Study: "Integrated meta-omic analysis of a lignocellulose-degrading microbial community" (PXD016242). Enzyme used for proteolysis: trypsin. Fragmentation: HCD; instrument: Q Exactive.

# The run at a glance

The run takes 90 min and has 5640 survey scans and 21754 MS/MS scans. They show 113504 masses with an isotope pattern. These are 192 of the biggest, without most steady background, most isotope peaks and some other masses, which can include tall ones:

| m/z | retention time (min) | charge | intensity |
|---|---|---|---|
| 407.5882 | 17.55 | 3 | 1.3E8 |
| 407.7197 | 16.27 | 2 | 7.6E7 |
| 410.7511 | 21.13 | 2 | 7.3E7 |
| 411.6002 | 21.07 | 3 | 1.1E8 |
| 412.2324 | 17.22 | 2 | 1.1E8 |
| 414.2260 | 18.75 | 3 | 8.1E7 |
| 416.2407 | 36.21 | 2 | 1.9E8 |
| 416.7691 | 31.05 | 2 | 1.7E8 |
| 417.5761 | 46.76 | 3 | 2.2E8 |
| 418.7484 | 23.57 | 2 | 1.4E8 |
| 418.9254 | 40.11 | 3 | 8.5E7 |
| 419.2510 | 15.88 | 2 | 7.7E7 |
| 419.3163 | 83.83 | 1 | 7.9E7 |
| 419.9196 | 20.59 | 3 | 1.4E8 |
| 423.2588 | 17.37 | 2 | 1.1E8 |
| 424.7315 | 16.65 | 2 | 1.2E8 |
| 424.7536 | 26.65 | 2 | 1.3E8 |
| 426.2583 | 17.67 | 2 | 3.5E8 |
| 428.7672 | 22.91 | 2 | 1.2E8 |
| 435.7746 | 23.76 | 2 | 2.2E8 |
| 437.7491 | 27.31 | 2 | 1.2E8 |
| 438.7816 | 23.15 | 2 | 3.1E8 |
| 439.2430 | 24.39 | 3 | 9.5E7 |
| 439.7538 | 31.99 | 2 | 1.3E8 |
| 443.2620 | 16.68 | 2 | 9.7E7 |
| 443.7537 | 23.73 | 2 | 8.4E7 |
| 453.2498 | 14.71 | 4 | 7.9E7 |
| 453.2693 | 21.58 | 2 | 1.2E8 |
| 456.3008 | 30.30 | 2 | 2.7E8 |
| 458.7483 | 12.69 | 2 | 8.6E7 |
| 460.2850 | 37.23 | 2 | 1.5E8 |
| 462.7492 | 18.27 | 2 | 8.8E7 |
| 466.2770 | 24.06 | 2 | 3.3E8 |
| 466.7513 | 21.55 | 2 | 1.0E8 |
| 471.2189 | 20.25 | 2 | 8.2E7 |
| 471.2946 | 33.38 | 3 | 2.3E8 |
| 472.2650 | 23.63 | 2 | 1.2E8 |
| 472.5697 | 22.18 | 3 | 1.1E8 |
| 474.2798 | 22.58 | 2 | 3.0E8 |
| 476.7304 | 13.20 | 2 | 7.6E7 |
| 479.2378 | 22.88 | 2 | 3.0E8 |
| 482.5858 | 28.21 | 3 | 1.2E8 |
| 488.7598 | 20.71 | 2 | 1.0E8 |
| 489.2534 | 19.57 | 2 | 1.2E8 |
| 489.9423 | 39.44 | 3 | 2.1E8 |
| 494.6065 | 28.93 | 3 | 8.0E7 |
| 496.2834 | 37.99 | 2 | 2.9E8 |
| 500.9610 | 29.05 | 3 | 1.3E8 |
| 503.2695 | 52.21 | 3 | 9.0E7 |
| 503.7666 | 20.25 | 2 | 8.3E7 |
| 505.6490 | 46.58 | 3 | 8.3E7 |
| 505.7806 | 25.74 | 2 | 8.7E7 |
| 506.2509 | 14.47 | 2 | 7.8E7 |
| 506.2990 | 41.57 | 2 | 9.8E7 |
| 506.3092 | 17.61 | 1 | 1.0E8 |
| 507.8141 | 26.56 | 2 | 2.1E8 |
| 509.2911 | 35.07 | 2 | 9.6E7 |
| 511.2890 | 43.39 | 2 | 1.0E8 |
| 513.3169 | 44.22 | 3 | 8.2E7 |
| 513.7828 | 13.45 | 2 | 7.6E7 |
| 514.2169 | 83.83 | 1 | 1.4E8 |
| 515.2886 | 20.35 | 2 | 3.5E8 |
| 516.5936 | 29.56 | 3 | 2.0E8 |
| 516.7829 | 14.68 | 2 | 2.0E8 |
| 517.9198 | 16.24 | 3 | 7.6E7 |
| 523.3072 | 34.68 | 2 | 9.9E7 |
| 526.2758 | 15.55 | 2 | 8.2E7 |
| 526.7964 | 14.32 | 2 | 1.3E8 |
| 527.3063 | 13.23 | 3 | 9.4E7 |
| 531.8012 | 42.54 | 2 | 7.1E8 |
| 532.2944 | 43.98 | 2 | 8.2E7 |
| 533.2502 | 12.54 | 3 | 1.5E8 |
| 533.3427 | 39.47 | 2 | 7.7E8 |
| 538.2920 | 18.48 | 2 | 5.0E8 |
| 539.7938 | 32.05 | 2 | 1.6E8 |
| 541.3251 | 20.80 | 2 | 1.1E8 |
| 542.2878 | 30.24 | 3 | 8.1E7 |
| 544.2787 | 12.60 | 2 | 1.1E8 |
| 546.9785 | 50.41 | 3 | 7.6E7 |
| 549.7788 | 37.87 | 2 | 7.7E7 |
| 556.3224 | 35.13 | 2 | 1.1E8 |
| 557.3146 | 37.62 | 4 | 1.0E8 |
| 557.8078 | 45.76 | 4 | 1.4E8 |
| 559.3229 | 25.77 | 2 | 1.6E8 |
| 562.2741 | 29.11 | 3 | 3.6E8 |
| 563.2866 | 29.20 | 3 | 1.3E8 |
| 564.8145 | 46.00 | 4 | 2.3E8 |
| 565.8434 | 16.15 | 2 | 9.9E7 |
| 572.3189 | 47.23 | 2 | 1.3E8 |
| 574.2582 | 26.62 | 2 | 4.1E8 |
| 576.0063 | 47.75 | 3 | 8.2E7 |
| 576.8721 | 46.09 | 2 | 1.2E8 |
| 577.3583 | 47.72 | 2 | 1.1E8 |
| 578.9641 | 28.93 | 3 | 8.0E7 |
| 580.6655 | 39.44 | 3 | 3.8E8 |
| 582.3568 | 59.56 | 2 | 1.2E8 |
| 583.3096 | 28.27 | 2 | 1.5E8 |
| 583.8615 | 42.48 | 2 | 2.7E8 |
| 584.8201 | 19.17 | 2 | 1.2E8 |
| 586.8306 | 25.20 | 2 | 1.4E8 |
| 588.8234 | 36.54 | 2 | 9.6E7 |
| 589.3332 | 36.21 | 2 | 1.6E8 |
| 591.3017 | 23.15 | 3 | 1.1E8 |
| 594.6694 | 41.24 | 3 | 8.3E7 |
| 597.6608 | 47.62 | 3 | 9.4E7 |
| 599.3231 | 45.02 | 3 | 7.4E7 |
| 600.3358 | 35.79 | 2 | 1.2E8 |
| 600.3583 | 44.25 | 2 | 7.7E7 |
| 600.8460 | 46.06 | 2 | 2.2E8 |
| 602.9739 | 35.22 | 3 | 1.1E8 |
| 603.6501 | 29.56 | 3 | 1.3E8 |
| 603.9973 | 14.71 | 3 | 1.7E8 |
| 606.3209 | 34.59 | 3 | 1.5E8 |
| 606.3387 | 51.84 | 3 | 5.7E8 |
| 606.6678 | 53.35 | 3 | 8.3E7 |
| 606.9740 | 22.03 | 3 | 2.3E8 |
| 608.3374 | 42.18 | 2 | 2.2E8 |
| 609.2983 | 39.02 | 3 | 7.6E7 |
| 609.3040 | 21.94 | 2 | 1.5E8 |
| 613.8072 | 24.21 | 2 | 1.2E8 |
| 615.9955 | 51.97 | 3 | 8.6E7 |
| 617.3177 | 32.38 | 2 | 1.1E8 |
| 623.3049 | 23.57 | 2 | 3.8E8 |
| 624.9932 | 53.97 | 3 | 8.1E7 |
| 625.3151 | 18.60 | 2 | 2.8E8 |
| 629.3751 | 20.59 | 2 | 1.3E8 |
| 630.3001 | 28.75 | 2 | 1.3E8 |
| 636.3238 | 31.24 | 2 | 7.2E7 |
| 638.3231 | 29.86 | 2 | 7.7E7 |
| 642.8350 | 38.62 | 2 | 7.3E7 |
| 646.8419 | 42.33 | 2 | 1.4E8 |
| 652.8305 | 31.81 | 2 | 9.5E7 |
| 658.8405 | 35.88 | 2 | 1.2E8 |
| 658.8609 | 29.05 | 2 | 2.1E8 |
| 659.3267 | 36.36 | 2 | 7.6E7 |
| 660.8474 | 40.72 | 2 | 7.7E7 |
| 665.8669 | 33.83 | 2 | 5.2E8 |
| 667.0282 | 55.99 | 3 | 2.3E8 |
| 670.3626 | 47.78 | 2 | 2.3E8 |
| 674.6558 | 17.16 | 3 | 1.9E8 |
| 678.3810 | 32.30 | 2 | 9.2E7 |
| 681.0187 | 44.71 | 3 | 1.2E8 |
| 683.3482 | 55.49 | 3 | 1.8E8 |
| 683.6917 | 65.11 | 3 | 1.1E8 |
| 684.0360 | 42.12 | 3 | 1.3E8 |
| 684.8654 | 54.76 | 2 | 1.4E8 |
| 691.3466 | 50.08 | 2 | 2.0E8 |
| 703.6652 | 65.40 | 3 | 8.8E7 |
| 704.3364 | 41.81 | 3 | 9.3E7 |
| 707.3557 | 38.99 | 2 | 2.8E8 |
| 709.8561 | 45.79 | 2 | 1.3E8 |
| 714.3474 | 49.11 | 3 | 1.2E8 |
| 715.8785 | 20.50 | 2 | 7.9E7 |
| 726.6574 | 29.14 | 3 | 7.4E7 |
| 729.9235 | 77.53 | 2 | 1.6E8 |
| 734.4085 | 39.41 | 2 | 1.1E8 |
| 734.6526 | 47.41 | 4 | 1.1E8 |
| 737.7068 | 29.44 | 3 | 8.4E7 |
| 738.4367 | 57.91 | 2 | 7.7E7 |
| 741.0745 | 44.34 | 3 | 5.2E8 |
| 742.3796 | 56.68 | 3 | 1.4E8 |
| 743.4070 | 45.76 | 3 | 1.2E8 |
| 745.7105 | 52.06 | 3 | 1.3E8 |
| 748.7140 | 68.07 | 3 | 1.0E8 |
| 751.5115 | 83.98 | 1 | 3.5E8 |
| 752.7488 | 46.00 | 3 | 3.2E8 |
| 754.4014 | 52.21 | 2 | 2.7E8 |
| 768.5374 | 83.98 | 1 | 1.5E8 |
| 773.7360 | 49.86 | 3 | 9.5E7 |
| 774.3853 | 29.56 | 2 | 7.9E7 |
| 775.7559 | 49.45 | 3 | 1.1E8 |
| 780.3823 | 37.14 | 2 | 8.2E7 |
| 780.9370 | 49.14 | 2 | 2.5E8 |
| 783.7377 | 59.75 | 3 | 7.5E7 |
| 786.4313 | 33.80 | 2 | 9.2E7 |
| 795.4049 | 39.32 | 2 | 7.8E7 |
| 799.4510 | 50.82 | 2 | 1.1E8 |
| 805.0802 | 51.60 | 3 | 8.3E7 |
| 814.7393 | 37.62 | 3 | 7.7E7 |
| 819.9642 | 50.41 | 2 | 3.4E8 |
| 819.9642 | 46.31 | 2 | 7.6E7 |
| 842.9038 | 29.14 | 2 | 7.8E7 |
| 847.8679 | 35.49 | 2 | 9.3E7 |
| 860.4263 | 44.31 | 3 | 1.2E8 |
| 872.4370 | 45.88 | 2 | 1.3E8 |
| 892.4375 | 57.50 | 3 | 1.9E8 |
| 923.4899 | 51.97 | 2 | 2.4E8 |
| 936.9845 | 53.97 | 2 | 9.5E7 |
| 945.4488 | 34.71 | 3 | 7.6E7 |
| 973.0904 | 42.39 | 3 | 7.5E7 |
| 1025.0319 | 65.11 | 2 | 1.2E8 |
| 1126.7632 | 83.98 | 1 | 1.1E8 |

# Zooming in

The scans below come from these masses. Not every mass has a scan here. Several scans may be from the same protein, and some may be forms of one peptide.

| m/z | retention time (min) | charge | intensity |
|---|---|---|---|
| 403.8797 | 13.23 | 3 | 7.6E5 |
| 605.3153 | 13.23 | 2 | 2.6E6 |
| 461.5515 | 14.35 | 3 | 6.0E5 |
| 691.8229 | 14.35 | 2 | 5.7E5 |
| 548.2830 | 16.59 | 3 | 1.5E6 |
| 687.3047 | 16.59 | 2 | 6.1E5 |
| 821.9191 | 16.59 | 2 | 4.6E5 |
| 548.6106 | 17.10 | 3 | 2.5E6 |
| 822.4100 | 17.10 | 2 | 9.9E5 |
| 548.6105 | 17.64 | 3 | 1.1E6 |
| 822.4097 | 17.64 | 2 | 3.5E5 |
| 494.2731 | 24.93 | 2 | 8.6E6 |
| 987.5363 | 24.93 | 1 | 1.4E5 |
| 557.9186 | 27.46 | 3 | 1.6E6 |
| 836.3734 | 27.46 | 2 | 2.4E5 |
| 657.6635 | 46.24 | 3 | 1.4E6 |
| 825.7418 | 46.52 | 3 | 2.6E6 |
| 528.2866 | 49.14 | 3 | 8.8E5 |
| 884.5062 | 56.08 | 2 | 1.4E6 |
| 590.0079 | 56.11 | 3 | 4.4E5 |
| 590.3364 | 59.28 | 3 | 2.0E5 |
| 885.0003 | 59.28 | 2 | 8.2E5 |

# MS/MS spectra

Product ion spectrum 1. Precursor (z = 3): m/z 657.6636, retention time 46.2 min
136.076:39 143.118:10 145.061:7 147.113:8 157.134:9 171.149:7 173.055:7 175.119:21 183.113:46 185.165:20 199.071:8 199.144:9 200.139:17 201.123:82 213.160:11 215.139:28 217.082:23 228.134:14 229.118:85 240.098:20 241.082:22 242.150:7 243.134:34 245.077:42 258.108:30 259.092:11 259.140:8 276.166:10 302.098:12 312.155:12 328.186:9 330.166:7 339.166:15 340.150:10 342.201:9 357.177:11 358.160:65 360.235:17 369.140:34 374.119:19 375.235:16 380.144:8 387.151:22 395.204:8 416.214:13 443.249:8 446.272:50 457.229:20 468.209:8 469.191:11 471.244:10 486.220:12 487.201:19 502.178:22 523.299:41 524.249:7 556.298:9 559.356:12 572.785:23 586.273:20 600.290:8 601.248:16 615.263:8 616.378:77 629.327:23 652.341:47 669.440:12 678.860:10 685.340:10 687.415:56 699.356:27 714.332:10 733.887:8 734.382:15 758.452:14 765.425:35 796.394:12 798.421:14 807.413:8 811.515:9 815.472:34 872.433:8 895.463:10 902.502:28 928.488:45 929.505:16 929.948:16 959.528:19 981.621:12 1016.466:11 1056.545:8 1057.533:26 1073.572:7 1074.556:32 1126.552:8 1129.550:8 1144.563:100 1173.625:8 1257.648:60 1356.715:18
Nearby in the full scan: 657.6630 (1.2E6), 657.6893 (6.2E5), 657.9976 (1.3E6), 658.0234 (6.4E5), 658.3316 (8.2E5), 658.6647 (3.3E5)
Shortlist: {"LDEEQVISEYLEYGRK": "99%"}
Peak labels: 1144.563 y9, 229.118 b2, 201.123 a2, 358.160 b3, 1257.648 y10, 652.341 y5, 928.488 y7, 245.077 DE internal, 523.299 y4, 136.076 imm Y, 765.425 y6, 369.140 EEQ-18 internal, 243.134 LE internal, 258.108 EQ internal, 215.139 LE-28 internal, 1057.533 y8, 217.082 SE internal, 572.785 y9^2, 629.327 y10^2, 387.151 EEQ internal, 241.082 EE-18 internal, 502.178 DEEQ internal, 240.098 EQ-18 internal, 185.165 VI-28 internal, 374.119 DEE internal, 487.201 b4, 1356.715 y11, 200.139 QV-28 internal, 360.235 y3, 734.382 y12-17^2, 339.166 EQV-18 internal, 228.134 QV internal, 486.220 EEQV internal, 213.160 VI internal, 469.191 b4-18, 357.177 EQV internal, 259.092 EE internal, 714.332 b6, 340.150 b3-18, 678.860 y11^2, 807.413 y13^2, 1126.552 y9-18, 199.071 SE-18 internal, 147.113 y1, 380.144 SEY internal, 615.263 b5, 733.887 y12-18^2, 330.166 a3

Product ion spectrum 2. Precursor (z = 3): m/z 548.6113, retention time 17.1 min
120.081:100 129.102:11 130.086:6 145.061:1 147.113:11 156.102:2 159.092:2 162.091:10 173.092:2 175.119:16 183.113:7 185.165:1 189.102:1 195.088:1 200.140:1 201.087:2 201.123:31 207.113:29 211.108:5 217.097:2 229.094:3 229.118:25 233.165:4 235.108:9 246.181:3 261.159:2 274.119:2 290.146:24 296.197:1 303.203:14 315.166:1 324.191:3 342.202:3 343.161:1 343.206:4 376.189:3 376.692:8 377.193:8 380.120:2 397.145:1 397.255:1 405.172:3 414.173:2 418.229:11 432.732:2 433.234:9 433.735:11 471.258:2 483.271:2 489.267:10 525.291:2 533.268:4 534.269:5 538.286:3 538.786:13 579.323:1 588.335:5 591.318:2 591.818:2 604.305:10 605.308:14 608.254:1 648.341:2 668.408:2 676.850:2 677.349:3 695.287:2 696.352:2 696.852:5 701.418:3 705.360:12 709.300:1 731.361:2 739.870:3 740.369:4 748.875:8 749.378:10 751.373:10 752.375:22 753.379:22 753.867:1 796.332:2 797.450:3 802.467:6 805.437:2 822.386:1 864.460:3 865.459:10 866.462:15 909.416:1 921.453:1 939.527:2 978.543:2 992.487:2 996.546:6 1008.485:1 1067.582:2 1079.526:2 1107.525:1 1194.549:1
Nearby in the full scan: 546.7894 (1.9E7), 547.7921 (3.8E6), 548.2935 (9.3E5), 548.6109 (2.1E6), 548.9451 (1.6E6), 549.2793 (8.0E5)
Shortlist: {"FSGGNNAGHTIVAN[Deamidated]GVK": "99%"}
Peak labels: 120.081 imm F, 207.113 a2, 303.203 y3, 705.360 y15^2, 418.229 y4, 147.113 y1, 129.102 y1-18, 749.378 y16^2 M+1, 489.267 y5, 235.108 b2, 748.875 y16^2, 802.467 y8, 996.546 y10, 130.086 y1-17, 588.335 y6, 696.852 y15-17^2, 740.369 y16-17^2, 677.349 y14^2 M+1, 246.181 y2, 701.418 y7, 229.094 NN internal, 739.870 y16-18^2, 676.850 y14^2, 217.097 b2-18, 696.352 y15-18^2, 939.527 y9, 978.543 y10-18, 648.341 y13^2, 591.818 y12^2 M+1, 274.119 b3-18, 525.291 y11-18^2, 1067.582 y11, 591.318 y12^2, 195.088 GH internal, 343.161 VAN[Deamidated]G internal, 145.061 SG internal

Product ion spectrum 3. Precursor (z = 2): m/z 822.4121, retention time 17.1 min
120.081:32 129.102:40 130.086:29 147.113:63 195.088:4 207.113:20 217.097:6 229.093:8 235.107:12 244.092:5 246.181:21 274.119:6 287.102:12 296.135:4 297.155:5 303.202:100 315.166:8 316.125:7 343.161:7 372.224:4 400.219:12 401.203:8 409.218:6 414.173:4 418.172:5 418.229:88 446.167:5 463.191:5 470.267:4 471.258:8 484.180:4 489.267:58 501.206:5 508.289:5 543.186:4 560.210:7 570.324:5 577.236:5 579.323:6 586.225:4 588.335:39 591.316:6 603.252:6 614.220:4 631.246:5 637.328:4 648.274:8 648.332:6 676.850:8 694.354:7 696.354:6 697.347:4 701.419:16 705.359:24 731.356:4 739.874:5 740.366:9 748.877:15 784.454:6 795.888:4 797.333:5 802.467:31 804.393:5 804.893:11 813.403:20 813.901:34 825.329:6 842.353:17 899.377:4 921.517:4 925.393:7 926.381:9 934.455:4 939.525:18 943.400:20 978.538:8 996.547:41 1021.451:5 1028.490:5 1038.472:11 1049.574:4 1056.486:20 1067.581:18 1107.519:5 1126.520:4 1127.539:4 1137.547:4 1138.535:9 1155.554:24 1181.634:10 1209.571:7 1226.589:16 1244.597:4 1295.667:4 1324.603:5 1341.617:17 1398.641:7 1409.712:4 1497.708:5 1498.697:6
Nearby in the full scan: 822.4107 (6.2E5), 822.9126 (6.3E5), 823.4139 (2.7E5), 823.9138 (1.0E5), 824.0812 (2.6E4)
The same neutral mass as scan 2, at another charge and at about the same time. The peaks in common include scan 2's y9, y10, y11, y12^2, y13^2, y14^2, y15^2 and y16^2.
Shortlist: {"FSGGNNAGHTIVAN[Deamidated]GVK": "99%"}
Peak labels: 303.202 y3, 418.229 y4, 147.113 y1, 489.267 y5, 996.547 y10, 129.102 y1-18, 588.335 y6, 813.901 parent-17^2, 120.081 imm F, 802.467 y8, 130.086 y1-17, 705.359 y15^2, 1155.554 b12, 246.181 y2, 813.403 parent-18^2, 943.400 b10, 1056.486 b11, 207.113 a2, 939.525 y9, 1067.581 y11, 842.353 b9, 1341.617 b14, 701.419 y7, 1226.589 b13, 748.877 y16^2, 235.107 b2, 400.219 y4-18, 1038.472 b11-18, 1181.634 y12, 926.381 b10-17, 1138.535 b12-17, 401.203 y4-17, 978.538 y10-18, 676.850 y14^2, 229.093 NN internal, 648.274 b7, 925.393 b10-18, 1398.641 b15, 560.210 b6-17, 343.161 VAN[Deamidated]G internal, 1209.571 b13-17, 316.125 SGGN internal, 696.354 y15-18^2, 591.316 y12^2, 648.332 y13^2, 274.119 b3-18, 784.454 y8-18, 825.329 b9-17, 217.097 b2-18, 409.218 GHTI internal, 739.874 y16-18^2, 1028.490 a11, 463.191 b5, 631.246 b7-17, 244.092 AN[Deamidated]G internal, 577.236 b6, 1497.708 b16, 446.167 b5-17, 195.088 GH internal, 470.267 y9^2, 296.135 GHT internal, 1409.712 y15, 921.517 y9-18, 1295.667 y13, 1049.574 y11-18, 1137.547 b12-18

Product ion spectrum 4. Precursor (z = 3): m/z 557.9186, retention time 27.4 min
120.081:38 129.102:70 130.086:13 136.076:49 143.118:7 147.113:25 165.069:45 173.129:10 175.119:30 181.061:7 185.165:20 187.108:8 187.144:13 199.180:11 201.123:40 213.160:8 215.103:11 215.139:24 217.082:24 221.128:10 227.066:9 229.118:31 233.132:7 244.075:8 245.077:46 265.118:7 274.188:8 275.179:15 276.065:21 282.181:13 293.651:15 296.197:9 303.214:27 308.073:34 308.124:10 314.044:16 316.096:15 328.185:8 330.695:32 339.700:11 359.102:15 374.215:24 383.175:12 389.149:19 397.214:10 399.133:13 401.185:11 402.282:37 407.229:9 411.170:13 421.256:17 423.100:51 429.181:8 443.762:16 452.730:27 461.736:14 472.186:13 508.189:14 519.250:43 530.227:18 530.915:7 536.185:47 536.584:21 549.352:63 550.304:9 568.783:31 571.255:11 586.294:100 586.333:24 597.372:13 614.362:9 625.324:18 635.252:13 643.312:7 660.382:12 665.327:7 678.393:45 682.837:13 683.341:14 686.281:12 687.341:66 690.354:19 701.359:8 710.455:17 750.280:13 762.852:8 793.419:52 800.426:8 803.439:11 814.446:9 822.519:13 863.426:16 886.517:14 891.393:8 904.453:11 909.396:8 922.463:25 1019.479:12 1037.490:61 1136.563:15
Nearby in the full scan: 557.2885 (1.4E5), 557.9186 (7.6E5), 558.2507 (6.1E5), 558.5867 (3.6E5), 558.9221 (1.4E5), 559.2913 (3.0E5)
Shortlist: {"M[Oxidation]C[Carbamidomethyl]DLVDEDEFVRK": "99%"}
Peak labels: 129.102 y1-18, 549.352 y4, 1037.490 y8, 793.419 y6, 423.100 b3, 536.185 b4, 678.393 y5, 519.250 y8^2, 120.081 imm F, 402.282 y3, 308.073 b2, 330.695 y5-18^2, 568.783 y9^2, 452.730 y7-18^2, 303.214 y2, 922.463 y7, 147.113 y1, 536.584 parent-64^3, 389.149 C[Carbamidomethyl]DL internal, 625.324 y10^2, 1136.563 y9, 275.179 y4^2, 359.102 b3-64, 508.189 a4, 683.341 y11^2 M+1, 461.736 y7^2, 130.086 y1-17, 750.280 b6, 472.186 b4-64, 635.252 b5, 682.837 y11^2, 686.281 b6-64, 660.382 y5-18, 1019.479 y8-18, 571.255 b5-64, 339.700 y5^2, 904.453 y7-18, 397.214 y6^2, 328.185 DLV internal, 244.075 b2-64, 762.852 y12^2

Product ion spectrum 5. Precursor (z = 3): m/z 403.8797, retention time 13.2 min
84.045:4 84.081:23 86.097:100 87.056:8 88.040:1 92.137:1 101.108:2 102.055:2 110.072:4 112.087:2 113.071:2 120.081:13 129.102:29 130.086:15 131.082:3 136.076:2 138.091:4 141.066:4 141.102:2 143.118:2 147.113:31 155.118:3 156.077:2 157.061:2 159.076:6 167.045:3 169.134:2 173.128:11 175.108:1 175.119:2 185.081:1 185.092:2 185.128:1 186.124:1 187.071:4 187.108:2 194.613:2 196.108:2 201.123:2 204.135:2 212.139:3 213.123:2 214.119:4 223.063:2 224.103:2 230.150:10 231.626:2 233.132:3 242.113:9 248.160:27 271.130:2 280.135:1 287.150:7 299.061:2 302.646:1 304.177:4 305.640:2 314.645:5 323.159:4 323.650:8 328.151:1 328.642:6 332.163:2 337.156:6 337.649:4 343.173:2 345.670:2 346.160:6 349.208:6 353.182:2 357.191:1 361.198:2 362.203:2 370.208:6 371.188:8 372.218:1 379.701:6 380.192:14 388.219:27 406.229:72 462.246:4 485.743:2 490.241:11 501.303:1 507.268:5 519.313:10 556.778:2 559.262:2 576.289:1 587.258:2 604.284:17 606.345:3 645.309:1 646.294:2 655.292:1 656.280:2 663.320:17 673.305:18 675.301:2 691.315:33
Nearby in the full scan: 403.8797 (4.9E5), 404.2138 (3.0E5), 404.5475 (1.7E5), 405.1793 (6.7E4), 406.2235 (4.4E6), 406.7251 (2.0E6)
Shortlist: {"FRGENSIGTTK": "99%"}
Peak labels: 86.097 imm L/I, 406.229 y4, 691.315 b6, 147.113 y1, 129.102 y1-18, 248.160 y2, 388.219 y4-18, 84.081 imm K-17, 673.305 b6-18, 604.284 b5, 663.320 a6, 130.086 y1-17, 120.081 imm F, 490.241 b4, 173.128 SI-28 internal, 230.150 y2-18, 519.313 y5, 87.056 imm N, 287.150 b2-17, 349.208 y3, 337.156 b6-18^2, 346.160 b6^2, 159.076 GT internal, 462.246 a4, 337.649 b6-17^2, 304.177 b2, 187.071 GE internal, 84.045 imm E-18, 141.066 GT-18 internal, 131.082 GT-28 internal, 606.345 y6, 343.173 RGE internal, 102.055 imm E, 101.108 imm K, 201.123 SI internal, 587.258 b5-17, 361.198 b3, 194.613 y4-18^2, 112.087 imm R-17, 501.303 y5-18, 302.646 b5^2, 576.289 a5, 175.108 y3^2

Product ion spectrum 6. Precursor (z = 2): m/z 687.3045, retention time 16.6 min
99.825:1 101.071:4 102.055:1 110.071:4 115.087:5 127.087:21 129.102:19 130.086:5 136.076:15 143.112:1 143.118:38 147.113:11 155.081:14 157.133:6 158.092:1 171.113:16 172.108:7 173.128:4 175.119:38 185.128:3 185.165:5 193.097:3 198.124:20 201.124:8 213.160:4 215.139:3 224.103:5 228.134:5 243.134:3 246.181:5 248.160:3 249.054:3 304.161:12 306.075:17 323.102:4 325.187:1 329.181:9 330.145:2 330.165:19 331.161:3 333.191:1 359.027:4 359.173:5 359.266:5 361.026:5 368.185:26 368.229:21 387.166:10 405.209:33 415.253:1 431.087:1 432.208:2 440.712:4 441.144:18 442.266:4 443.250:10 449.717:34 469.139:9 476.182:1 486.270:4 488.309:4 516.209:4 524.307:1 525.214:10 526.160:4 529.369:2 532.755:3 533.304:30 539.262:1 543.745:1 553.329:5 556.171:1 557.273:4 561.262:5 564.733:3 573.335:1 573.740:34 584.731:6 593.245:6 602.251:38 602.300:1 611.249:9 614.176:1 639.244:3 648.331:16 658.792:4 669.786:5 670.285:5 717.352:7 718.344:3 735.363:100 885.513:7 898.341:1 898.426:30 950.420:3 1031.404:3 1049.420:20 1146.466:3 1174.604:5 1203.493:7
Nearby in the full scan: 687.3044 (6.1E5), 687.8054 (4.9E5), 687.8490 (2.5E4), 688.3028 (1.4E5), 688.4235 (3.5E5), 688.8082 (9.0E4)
Shortlist: {"GIGPC[Trioxidation]YSDKTER": "90%"}
Peak labels: 735.363 y6, 143.118 a2, 602.251 y10^2, 175.119 y1, 449.717 y7^2, 573.740 y9^2, 405.209 y3, 533.304 y4, 898.426 y7, 368.185 y6^2, 127.087 GP-28 internal, 1049.420 y8, 306.075 GPC[Trioxidation] internal, 171.113 b2, 648.331 y5, 136.076 imm Y, 155.081 GP internal, 304.161 y2, 525.214 y8^2, 469.139 GPC[Trioxidation]Y internal, 611.249 a6, 1203.493 y10, 717.352 y6-18, 593.245 y10-18^2, 228.134 b3, 516.209 y8-18^2, 658.792 y11^2, 440.712 y7-18^2, 564.733 y9-18^2, 331.161 SDK internal, 1146.466 y9, 1031.404 y8-18, 639.244 b6, 249.054 PC[Trioxidation] internal, 432.208 SDKT internal, 325.187 b4, 158.092 y1-17, 476.182 b5, 102.055 imm E, 614.176 PC[Trioxidation]YSD internal

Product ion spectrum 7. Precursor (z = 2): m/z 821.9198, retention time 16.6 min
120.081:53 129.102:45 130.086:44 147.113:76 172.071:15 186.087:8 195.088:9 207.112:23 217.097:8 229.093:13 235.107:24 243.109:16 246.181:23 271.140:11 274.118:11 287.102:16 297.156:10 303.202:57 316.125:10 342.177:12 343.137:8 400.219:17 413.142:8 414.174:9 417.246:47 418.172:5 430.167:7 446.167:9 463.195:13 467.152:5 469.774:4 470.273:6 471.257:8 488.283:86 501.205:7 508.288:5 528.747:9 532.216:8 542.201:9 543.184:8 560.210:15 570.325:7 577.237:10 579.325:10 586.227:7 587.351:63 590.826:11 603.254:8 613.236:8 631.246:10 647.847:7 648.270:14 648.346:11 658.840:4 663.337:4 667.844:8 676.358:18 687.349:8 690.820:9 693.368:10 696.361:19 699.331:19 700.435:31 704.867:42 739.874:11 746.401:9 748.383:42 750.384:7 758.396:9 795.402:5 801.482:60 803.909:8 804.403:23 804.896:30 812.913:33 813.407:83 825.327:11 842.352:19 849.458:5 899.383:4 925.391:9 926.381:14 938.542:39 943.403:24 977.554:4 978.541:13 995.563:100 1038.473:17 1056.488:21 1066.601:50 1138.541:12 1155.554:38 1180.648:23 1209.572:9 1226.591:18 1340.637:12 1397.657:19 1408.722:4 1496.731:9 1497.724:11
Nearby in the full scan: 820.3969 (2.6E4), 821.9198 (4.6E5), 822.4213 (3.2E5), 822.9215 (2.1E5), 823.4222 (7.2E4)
Against scan 3, this peptide measures about 0.98 Da lighter. Shared peaks include that scan's b9, b10, b11, b12, b13, y1, y2 and y3. Shifted by that mass: scan 3's b14 to 1340.637, b15 to 1397.657, b16 to 1496.731, y4 to 417.246, y5 to 488.283.
Shortlist: {"FSGGNNAGHTIVANGVK": "99%"}
Peak labels: 995.563 y10, 488.283 y5, 813.407 parent-17^2, 147.113 y1, 587.351 y6, 801.482 y8, 303.202 y3, 120.081 imm F, 1066.601 y11, 417.246 y4, 129.102 y1-18, 130.086 y1-17, 704.867 y15^2, 748.383 y16^2, 938.542 y9, 1155.554 b12, 812.913 parent-18^2, 700.435 y7, 943.403 b10, 235.107 b2, 1180.648 y12, 207.112 a2, 246.181 y2, 1056.488 b11, 842.352 b9, 1397.657 b15, 699.331 b15^2, 696.361 y15-17^2, 676.358 y14^2, 1226.591 b13, 400.219 y4-17, 1038.473 b11-18, 243.109 NAG internal, 560.210 b6-17, 172.071 GN internal, 648.270 b7, 926.381 b10-17, 229.093 NN internal, 978.541 y10-17, 463.195 b5, 342.177 VANG internal, 1340.637 b14, 274.118 b3-18, 590.826 y12^2, 825.327 b9-17, 271.140 NGV internal, 648.346 y13^2 M+1, 1497.724 b16 M+1, 577.237 b6, 631.246 b7-17, 316.125 SGGN internal, 1496.731 b16, 195.088 GH internal, 1209.572 b13-17, 690.820 b15-17^2, 925.391 b10-18, 528.747 b11^2, 446.167 b5-17, 343.137 GGNN internal, 471.257 y5-17, 186.087 NA internal, 217.097 b2-18, 667.844 y14-17^2, 570.325 y6-17, 647.847 y13^2, 1408.722 y15, 469.774 y9^2, 977.554 y10-18

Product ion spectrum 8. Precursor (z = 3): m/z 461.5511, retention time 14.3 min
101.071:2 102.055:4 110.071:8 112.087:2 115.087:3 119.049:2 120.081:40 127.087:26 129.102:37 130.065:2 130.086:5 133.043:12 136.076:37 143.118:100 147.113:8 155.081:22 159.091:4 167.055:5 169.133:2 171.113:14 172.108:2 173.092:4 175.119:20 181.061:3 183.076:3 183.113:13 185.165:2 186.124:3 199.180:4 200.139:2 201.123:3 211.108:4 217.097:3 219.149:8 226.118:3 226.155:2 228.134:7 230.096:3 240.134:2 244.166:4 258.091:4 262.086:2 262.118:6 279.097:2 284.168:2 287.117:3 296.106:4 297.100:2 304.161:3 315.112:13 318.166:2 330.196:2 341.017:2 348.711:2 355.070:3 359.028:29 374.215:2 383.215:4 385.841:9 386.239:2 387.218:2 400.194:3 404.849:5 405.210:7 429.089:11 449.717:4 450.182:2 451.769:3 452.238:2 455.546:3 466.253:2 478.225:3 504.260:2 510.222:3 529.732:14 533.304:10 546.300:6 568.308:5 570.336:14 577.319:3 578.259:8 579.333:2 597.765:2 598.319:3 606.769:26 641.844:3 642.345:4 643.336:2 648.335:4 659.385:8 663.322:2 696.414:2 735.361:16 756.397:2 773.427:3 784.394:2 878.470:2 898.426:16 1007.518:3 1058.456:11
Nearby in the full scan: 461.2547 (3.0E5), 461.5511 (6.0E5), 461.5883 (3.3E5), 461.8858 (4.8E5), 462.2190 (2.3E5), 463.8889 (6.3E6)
Compared with scan 6, the neutral mass is about 9.04 Da heavier. Shared peaks include that scan's y1, y2, y3, y4, y5, y6, y7 and y7^2. Shifted by that mass, divided by the ion's charge: scan 6's y8 to 1058.456, y8^2 to 529.732, y9^2 to 578.259, y10^2 to 606.769.
Shortlist: {"GIGPC[Carbamidomethyl]YSDKTER": "99%"}
Peak labels: 143.118 a2, 136.076 imm Y, 606.769 y10^2, 127.087 GP-28 internal, 155.081 GP internal, 175.119 y1, 898.426 y7, 735.361 y6, 171.113 b2, 529.732 y8^2, 315.112 GPC[Carbamidomethyl] internal, 133.043 imm C(cam), 1058.456 y8, 533.304 y4, 385.841 y9^3, 578.259 y9^2, 228.134 b3, 405.210 y3, 404.849 y10^3, 102.055 imm E, 258.091 PC[Carbamidomethyl] internal, 449.717 y7^2, 648.335 y5, 304.161 y2, 230.096 PC[Carbamidomethyl]-28 internal, 455.546 parent-18^3, 200.139 a3, 597.765 y10-18^2, 112.087 imm R-17

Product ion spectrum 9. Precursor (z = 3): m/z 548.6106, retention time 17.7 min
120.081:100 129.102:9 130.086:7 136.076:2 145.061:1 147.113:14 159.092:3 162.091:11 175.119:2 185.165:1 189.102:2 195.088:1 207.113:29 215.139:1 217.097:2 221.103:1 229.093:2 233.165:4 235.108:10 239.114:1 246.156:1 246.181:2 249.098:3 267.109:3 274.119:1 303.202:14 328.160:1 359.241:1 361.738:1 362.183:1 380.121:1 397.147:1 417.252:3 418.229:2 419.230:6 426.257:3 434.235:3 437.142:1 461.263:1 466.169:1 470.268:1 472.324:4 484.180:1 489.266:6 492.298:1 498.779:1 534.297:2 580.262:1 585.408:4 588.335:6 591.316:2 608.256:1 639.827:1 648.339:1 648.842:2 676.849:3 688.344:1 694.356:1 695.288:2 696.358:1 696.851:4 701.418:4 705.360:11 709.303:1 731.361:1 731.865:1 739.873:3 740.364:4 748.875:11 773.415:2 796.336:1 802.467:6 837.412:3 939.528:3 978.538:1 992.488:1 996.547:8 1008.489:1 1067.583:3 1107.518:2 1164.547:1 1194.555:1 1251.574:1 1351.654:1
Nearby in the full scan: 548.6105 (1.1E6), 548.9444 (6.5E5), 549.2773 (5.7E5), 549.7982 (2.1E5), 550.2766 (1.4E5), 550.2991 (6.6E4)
The same neutral mass as scan 3, at another charge. Shared peaks include scan 3's y9^2, y10, y11, y12^2, y13^2, y14^2, y15^2 and y16^2.
Shortlist: {"FSGGNNAGHTIVAN[Deamidated]GVK": "99%"}
Peak labels: 120.081 imm F, 207.113 a2, 303.202 y3, 147.113 y1, 748.875 y16^2, 705.360 y15^2, 235.108 b2, 129.102 y1-18, 996.547 y10, 130.086 y1-17, 588.335 y6, 802.467 y8, 489.266 y5, 696.851 y15-17^2, 701.418 y7, 939.528 y9, 1067.583 y11, 676.849 y14^2, 739.873 y16-18^2, 217.097 b2-18, 418.229 y4, 229.093 NN internal, 591.316 y12^2, 534.297 y11^2, 246.181 y2, 648.842 y13^2 M+1, 274.119 b3-18, 696.358 y15-18^2, 195.088 GH internal, 221.103 HT-18 internal, 145.061 SG internal, 648.339 y13^2, 498.779 y10^2, 461.263 y9-18^2, 215.139 TI internal, 470.268 y9^2, 978.538 y10-18, 639.827 y13-17^2, 239.114 HT internal

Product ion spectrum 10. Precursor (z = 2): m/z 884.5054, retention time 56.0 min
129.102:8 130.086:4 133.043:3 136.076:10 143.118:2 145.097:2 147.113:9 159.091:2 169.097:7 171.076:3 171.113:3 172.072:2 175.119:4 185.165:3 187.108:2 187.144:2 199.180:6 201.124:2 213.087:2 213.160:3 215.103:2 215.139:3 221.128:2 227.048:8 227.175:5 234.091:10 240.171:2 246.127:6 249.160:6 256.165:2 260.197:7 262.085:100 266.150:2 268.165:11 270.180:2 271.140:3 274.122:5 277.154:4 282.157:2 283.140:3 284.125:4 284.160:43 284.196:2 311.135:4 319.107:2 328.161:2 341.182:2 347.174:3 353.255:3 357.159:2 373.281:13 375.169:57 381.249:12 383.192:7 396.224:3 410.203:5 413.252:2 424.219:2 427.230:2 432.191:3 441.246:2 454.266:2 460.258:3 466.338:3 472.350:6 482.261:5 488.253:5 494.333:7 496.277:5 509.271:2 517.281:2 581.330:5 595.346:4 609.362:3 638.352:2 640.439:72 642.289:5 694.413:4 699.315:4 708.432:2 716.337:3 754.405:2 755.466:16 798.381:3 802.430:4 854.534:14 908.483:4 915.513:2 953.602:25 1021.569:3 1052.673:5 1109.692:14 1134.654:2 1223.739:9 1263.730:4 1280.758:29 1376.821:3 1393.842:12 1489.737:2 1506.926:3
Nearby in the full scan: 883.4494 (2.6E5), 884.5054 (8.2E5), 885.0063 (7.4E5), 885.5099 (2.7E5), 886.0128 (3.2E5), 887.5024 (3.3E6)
Shortlist: {"TC[Carbamidomethyl]IIGNGVVVDPAVLLK": "99%"}
Peak labels: 262.085 b2, 640.439 y6, 375.169 b3, 1280.758 y13, 953.602 y9, 755.466 y7, 854.534 y8, 1109.692 y11, 373.281 y3, 1393.842 y14, 381.249 PAVL internal, 268.165 PAV internal, 234.091 a2, 147.113 y1, 1223.739 y12, 129.102 y1-18, 383.192 VDPA internal, 494.333 PAVLL internal, 169.097 PA internal, 260.197 y2, 246.127 C[Carbamidomethyl]I-28 internal, 199.180 II-28 internal, 472.350 y4, 1052.673 y10, 274.122 C[Carbamidomethyl]I internal, 642.289 b6-17, 488.253 b4, 227.175 II internal, 699.315 b7-17, 284.125 DPA internal, 130.086 y1-17, 1263.730 y13-17, 271.140 NGV internal, 213.160 VL internal, 1376.821 y14-17, 171.113 IG internal, 347.174 a3, 185.165 VL-28 internal, 798.381 b8-17, 1506.926 y15, 133.043 imm C(cam), 460.258 a4, 716.337 b7, 357.159 b3-18, 187.108 VD-28 internal, 143.118 IG-28 internal, 328.161 GNGV internal, 256.165 GVV internal, 215.103 VD internal, 172.072 GN internal, 284.196 IIG internal, 213.087 DP internal

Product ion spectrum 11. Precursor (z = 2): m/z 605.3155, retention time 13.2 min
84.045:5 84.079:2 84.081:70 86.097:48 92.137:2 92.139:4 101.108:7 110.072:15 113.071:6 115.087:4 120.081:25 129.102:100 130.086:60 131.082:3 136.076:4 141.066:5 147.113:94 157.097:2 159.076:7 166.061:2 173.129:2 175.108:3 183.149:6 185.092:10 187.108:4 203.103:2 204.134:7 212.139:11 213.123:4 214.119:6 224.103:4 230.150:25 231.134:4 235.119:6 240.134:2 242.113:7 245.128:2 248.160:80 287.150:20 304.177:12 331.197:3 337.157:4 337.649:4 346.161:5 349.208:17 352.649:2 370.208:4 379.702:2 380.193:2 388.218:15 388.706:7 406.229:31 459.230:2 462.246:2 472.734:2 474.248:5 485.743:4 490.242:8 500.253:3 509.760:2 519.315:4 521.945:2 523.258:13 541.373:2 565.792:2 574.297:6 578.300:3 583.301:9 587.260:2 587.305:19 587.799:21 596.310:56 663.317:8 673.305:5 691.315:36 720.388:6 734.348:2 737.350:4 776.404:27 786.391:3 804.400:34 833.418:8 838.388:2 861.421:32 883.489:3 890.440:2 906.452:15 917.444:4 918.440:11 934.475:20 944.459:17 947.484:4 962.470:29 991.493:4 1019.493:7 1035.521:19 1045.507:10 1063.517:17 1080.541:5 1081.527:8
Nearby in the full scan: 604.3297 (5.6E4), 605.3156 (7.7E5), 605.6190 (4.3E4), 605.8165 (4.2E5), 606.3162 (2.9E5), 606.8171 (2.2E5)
Same neutral mass as scan 5, in a different charge state and at about the same time. Shared peaks include that scan's b4, b6, b6^2, y1, y2, y3, y4 and y5.
Shortlist: {"FRGENSIGTTK": "99%"}
Peak labels: 129.102 y1-18, 147.113 y1, 248.160 y2, 84.081 imm K-17, 130.086 y1-17, 596.310 parent-18^2, 86.097 imm L/I, 691.315 b6, 804.400 b7, 861.421 b8, 406.229 y4, 962.470 b9, 776.404 a7, 230.150 y2-18, 120.081 imm F, 934.475 a9, 287.150 b2-17, 1035.521 a10, 944.459 b9-18, 1063.517 b10, 349.208 y3, 906.452 y9, 388.218 y4-18, 523.258 b10-18^2, 304.177 b2, 185.092 TT-18 internal, 1045.507 b10-18, 663.317 a6, 490.242 b4, 159.076 GT internal, 101.108 imm K, 720.388 y7, 673.305 b6-18, 141.066 GT-18 internal, 346.161 b6^2, 84.045 imm E-18, 231.134 y2-17, 337.649 b6-17^2, 337.157 b6-18^2, 519.315 y5, 786.391 b7-18, 331.197 y3-18, 131.082 GT-28 internal, 175.108 TT-28 internal, 587.260 b5-17, 203.103 TT internal, 462.246 a4, 472.734 b9-18^2

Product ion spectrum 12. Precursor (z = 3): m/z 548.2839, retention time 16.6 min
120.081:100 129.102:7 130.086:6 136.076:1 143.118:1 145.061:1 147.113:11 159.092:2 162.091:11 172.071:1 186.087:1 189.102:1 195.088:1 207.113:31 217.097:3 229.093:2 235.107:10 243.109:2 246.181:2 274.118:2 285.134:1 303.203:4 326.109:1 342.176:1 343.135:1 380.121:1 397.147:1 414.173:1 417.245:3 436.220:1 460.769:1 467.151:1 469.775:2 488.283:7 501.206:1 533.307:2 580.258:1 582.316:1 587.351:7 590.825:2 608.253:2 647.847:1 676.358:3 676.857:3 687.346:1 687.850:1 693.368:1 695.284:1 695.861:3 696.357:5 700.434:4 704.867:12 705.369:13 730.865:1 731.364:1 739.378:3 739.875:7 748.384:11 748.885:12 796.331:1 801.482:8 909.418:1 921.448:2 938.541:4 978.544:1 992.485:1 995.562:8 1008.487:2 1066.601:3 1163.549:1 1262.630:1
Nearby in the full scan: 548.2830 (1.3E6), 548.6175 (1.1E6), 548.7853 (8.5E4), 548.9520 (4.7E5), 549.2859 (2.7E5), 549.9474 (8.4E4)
The same neutral mass as scan 7, in a different charge state and at about the same time. Recurring here: that scan's y9^2, y10, y11, y12^2, y13^2, y14^2, y15^2 and y16^2.
Shortlist: {"FSGGNNAGHTIVANGVK": "99%"}
Peak labels: 120.081 imm F, 207.113 a2, 705.369 y15^2 M+1, 748.885 y16^2 M+1, 704.867 y15^2, 147.113 y1, 748.384 y16^2, 235.107 b2, 801.482 y8, 995.562 y10, 488.283 y5, 129.102 y1-18, 587.351 y6, 130.086 y1-17, 696.357 y15-17^2, 700.434 y7, 303.203 y3, 938.541 y9, 695.861 y15-18^2, 417.245 y4, 1066.601 y11, 739.378 y16-18^2, 676.857 y14^2 M+1, 676.358 y14^2, 217.097 b2-18, 229.093 NN internal, 246.181 y2, 590.825 y12^2, 469.775 y9^2, 274.118 b3-18, 243.109 NAG internal, 172.071 GN internal, 342.176 VANG internal, 195.088 GH internal, 647.847 y13^2, 145.061 SG internal, 186.087 NA internal, 978.544 y10-17, 460.769 y9-18^2, 582.316 y12-17^2, 343.135 GGNN internal

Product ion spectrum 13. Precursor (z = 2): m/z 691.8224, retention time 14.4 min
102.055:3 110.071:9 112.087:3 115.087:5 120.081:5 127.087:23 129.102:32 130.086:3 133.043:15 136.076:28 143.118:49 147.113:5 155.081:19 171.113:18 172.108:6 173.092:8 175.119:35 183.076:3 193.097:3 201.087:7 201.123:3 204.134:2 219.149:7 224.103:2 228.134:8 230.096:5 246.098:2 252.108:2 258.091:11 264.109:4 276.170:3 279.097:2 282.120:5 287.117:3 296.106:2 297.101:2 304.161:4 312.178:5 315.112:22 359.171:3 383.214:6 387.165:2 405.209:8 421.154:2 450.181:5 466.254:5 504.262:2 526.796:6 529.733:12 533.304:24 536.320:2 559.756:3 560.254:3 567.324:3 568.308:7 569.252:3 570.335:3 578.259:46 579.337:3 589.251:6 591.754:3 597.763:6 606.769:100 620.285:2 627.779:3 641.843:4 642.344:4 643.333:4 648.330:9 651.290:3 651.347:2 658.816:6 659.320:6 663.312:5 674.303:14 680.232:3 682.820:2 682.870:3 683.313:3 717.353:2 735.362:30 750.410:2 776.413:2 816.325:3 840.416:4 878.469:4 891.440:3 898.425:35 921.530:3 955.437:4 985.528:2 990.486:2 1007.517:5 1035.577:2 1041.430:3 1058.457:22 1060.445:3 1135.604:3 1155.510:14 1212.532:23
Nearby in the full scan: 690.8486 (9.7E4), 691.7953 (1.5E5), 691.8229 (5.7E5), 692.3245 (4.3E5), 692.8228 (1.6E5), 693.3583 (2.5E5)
Same neutral mass as scan 8, at another charge and at about the same time. The peaks in common include that scan's y4, y5, y6, y7, y8, y8^2, y9^2 and y10^2.
Shortlist: {"GIGPC[Carbamidomethyl]YSDKTER": "99%"}
Peak labels: 606.769 y10^2, 143.118 a2, 578.259 y9^2, 175.119 y1, 898.425 y7, 735.362 y6, 136.076 imm Y, 533.304 y4, 1212.532 y10, 127.087 GP-28 internal, 315.112 GPC[Carbamidomethyl] internal, 1058.457 y8, 155.081 GP internal, 171.113 b2, 133.043 imm C(cam), 1155.510 y9, 529.733 y8^2, 258.091 PC[Carbamidomethyl] internal, 648.330 y5, 228.134 b3, 405.209 y3, 597.763 y10-18^2, 230.096 PC[Carbamidomethyl]-28 internal, 663.312 y11^2, 304.161 y2, 112.087 imm R-17, 1041.430 y8-17, 569.252 y9-18^2, 102.055 imm E, 683.313 parent-17^2, 717.353 y6-18, 682.820 parent-18^2, 421.154 PC[Carbamidomethyl]Y internal

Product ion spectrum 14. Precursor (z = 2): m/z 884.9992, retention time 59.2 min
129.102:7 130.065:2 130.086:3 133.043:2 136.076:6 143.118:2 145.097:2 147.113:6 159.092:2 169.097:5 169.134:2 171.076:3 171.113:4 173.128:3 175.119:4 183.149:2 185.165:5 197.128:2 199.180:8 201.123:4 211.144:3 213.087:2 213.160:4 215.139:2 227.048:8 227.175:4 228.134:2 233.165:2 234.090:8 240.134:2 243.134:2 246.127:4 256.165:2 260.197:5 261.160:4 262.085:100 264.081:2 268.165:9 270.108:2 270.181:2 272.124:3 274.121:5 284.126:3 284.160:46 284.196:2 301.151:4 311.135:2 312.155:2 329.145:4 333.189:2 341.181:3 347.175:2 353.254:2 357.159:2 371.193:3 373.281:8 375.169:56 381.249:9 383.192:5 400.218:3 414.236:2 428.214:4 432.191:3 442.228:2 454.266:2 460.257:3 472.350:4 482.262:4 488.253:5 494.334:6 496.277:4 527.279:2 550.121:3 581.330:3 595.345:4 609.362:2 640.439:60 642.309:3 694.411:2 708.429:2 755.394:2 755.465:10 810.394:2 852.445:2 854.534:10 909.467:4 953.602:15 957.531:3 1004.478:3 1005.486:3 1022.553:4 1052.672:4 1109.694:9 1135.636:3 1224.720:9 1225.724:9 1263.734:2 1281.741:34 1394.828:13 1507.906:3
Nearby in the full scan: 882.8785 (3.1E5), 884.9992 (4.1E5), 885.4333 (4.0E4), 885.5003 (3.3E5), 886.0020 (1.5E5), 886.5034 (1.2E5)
Against scan 10, the neutral mass is about 0.99 Da heavier. The peaks in common include that scan's y3, y4, y6, y7, y8, y9, y10 and y11. Moved by the same mass: that scan's y12 to 1224.720, y13 to 1281.741, y14 to 1394.828, y15 to 1507.906.
Shortlist: {"TC[Carbamidomethyl]IIGN[Deamidated]GVVVDPAVLLK": "99%"}
Peak labels: 262.085 b2, 640.439 y6, 375.169 b3, 1281.741 y13, 953.602 y9, 1394.828 y14, 854.534 y8, 755.465 y7, 1109.694 y11, 381.249 PAVL internal, 1225.724 y12 M+1, 1224.720 y12, 268.165 PAV internal, 373.281 y3, 234.090 a2, 199.180 II-28 internal, 129.102 y1-18, 147.113 y1, 494.334 PAVLL internal, 488.253 b4, 260.197 y2, 169.097 PA internal, 383.192 VDPA internal, 274.121 C[Carbamidomethyl]I internal, 185.165 VL-28 internal, 246.127 C[Carbamidomethyl]I-28 internal, 472.350 y4, 213.160 VL internal, 1052.672 y10, 227.175 II internal, 329.145 GN[Deamidated]GV internal, 171.113 IG internal, 284.126 DPA internal, 1507.906 y15, 460.257 a4, 130.086 y1-17, 371.193 N[Deamidated]GVV internal, 272.124 N[Deamidated]GV internal, 347.175 a3, 143.118 IG-28 internal, 357.159 b3-18, 1263.734 y13-18, 256.165 GVV internal, 213.087 DP internal, 284.196 IIG internal, 133.043 imm C(cam), 312.155 VDP internal

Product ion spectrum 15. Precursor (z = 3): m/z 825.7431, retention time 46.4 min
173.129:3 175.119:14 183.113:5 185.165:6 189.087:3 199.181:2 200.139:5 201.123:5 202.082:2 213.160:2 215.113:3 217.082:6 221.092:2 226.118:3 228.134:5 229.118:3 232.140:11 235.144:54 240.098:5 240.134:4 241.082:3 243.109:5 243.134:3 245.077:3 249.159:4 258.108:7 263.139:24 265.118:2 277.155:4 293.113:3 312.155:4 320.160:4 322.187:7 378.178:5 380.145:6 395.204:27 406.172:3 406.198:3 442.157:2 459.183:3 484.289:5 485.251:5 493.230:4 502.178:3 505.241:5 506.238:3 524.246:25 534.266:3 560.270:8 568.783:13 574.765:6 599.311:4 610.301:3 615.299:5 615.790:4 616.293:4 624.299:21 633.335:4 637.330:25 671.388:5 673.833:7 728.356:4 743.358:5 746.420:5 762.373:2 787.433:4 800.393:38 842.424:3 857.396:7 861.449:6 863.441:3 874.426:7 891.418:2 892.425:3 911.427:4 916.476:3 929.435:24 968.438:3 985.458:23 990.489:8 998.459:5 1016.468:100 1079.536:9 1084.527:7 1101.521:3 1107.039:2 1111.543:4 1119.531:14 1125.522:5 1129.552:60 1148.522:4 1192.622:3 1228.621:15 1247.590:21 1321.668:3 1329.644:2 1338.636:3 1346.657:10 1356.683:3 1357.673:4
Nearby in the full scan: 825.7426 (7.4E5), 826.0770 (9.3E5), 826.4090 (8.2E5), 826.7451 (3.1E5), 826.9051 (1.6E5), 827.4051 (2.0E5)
Shortlist: {"VYGGQKLDEEQVISEYLEYGR": "99%"}
Peak labels: 1016.468 y8, 1129.552 y9, 235.144 a2, 800.393 y6, 395.204 y3, 637.330 y5, 524.246 y4, 929.435 y7, 263.139 b2, 624.299 b11^2, 1247.590 b11, 1228.621 y10, 175.119 y1, 1119.531 b10, 232.140 y2, 1346.657 b12, 560.270 b10^2, 990.489 b9, 673.833 b12^2, 258.108 EQ internal, 217.082 SE internal, 380.145 SEY internal, 185.165 VI-28 internal, 861.449 b8, 228.134 QV internal, 998.459 y8-18, 183.113 IS-18 internal, 201.123 IS internal, 743.358 y12^2, 200.139 QV-28 internal, 615.299 b11-18^2, 378.178 y3-17, 240.098 EQ-18 internal, 746.420 b7, 243.109 GGQ internal, 505.241 b5, 616.293 b11-17^2 M+1, 493.230 ISEY internal, 615.790 b11-17^2, 320.160 b3, 277.155 YL internal, 1111.543 y9-18, 633.335 b6, 249.159 YL-28 internal, 911.427 y7-18, 243.134 LE internal, 406.172 YGGQ internal, 215.113 y2-17, 1356.683 y11, 189.087 SE-28 internal, 506.238 y4-18, 245.077 DE internal, 293.113 EY internal, 502.178 DEEQ internal, 1101.521 b10-18, 173.129 IS-28 internal, 406.198 EYL internal, 229.118 LD internal, 213.160 VI internal, 265.118 EY-28 internal, 1107.039 y19^2, 221.092 YG internal, 1329.644 b12-17

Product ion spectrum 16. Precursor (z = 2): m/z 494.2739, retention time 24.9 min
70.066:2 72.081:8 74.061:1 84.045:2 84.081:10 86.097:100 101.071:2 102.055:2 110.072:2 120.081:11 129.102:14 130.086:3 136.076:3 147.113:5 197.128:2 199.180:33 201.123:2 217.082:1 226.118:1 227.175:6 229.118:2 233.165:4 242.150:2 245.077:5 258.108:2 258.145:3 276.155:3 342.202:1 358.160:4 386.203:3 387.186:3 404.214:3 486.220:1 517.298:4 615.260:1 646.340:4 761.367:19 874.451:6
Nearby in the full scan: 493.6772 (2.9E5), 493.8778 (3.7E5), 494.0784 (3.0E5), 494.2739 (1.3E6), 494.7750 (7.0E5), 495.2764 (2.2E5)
Shortlist: {"LLDELQEK": "99%"}
Peak labels: 86.097 imm L/I, 199.180 a2, 761.367 y6, 129.102 y1-18, 84.081 imm K-17, 874.451 y7, 227.175 b2, 245.077 DE internal, 147.113 y1, 517.298 y4, 358.160 LDE internal, 646.340 y5, 387.186 y3-17, 258.145 y2-18, 276.155 y2, 404.214 y3, 386.203 y3-18, 130.086 y1-17, 84.045 imm E-18, 242.150 LQ internal, 102.055 imm E, 258.108 QE internal, 101.071 imm Q, 229.118 LD internal, 201.123 LD-28 internal, 217.082 DE-28 internal, 342.202 b3, 486.220 DELQ internal

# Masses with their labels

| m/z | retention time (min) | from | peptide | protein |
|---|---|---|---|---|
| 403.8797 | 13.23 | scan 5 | FRGENSIGTTK | purA |
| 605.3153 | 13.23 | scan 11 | FRGENSIGTTK | purA |
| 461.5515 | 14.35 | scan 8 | GIGPC[Carbamidomethyl]YSDKTER | purA |
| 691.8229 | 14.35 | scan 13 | GIGPC[Carbamidomethyl]YSDKTER | purA |
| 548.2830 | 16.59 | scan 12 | FSGGNNAGHTIVANGVK | purA |
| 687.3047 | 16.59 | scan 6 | GIGPC[Trioxidation]YSDKTER | purA |
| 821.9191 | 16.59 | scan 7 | FSGGNNAGHTIVANGVK | purA |
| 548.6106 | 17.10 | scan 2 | FSGGNNAGHTIVAN[Deamidated]GVK | purA |
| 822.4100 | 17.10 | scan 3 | FSGGNNAGHTIVAN[Deamidated]GVK | purA |
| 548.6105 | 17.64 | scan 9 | FSGGNNAGHTIVAN[Deamidated]GVK | purA |
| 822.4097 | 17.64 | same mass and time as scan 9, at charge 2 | FSGGNNAGHTIVAN[Deamidated]GVK | purA |
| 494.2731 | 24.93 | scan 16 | LLDELQEK | purA |
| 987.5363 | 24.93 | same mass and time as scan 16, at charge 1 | LLDELQEK | purA |
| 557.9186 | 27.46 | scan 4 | M[Oxidation]C[Carbamidomethyl]DLVDEDEFVRK | purA |
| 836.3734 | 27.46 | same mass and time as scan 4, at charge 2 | M[Oxidation]C[Carbamidomethyl]DLVDEDEFVRK | purA |
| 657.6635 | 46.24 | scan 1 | LDEEQVISEYLEYGRK | purA |
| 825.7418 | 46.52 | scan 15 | VYGGQKLDEEQVISEYLEYGR | purA |
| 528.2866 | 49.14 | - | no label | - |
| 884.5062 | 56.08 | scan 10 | TC[Carbamidomethyl]IIGNGVVVDPAVLLK | purA |
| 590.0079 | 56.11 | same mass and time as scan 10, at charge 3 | TC[Carbamidomethyl]IIGNGVVVDPAVLLK | purA |
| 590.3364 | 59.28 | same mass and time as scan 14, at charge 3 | TC[Carbamidomethyl]IIGN[Deamidated]GVVVDPAVLLK | purA |
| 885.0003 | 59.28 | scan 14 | TC[Carbamidomethyl]IIGN[Deamidated]GVVVDPAVLLK | purA |

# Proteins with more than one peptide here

- Scans 1, 2, 3, 4, 5, 6, 7, 8, 9, 10, 11, 12, 13, 14, 15 and 16: 8 peptides of Adenylosuccinate synthetase (purA, A3DK09, Acetivibrio thermocellus). These scans cover residues 33-49, 65-81, 111-129, 131-142, 147-159 and 174-195 of its 424 residues.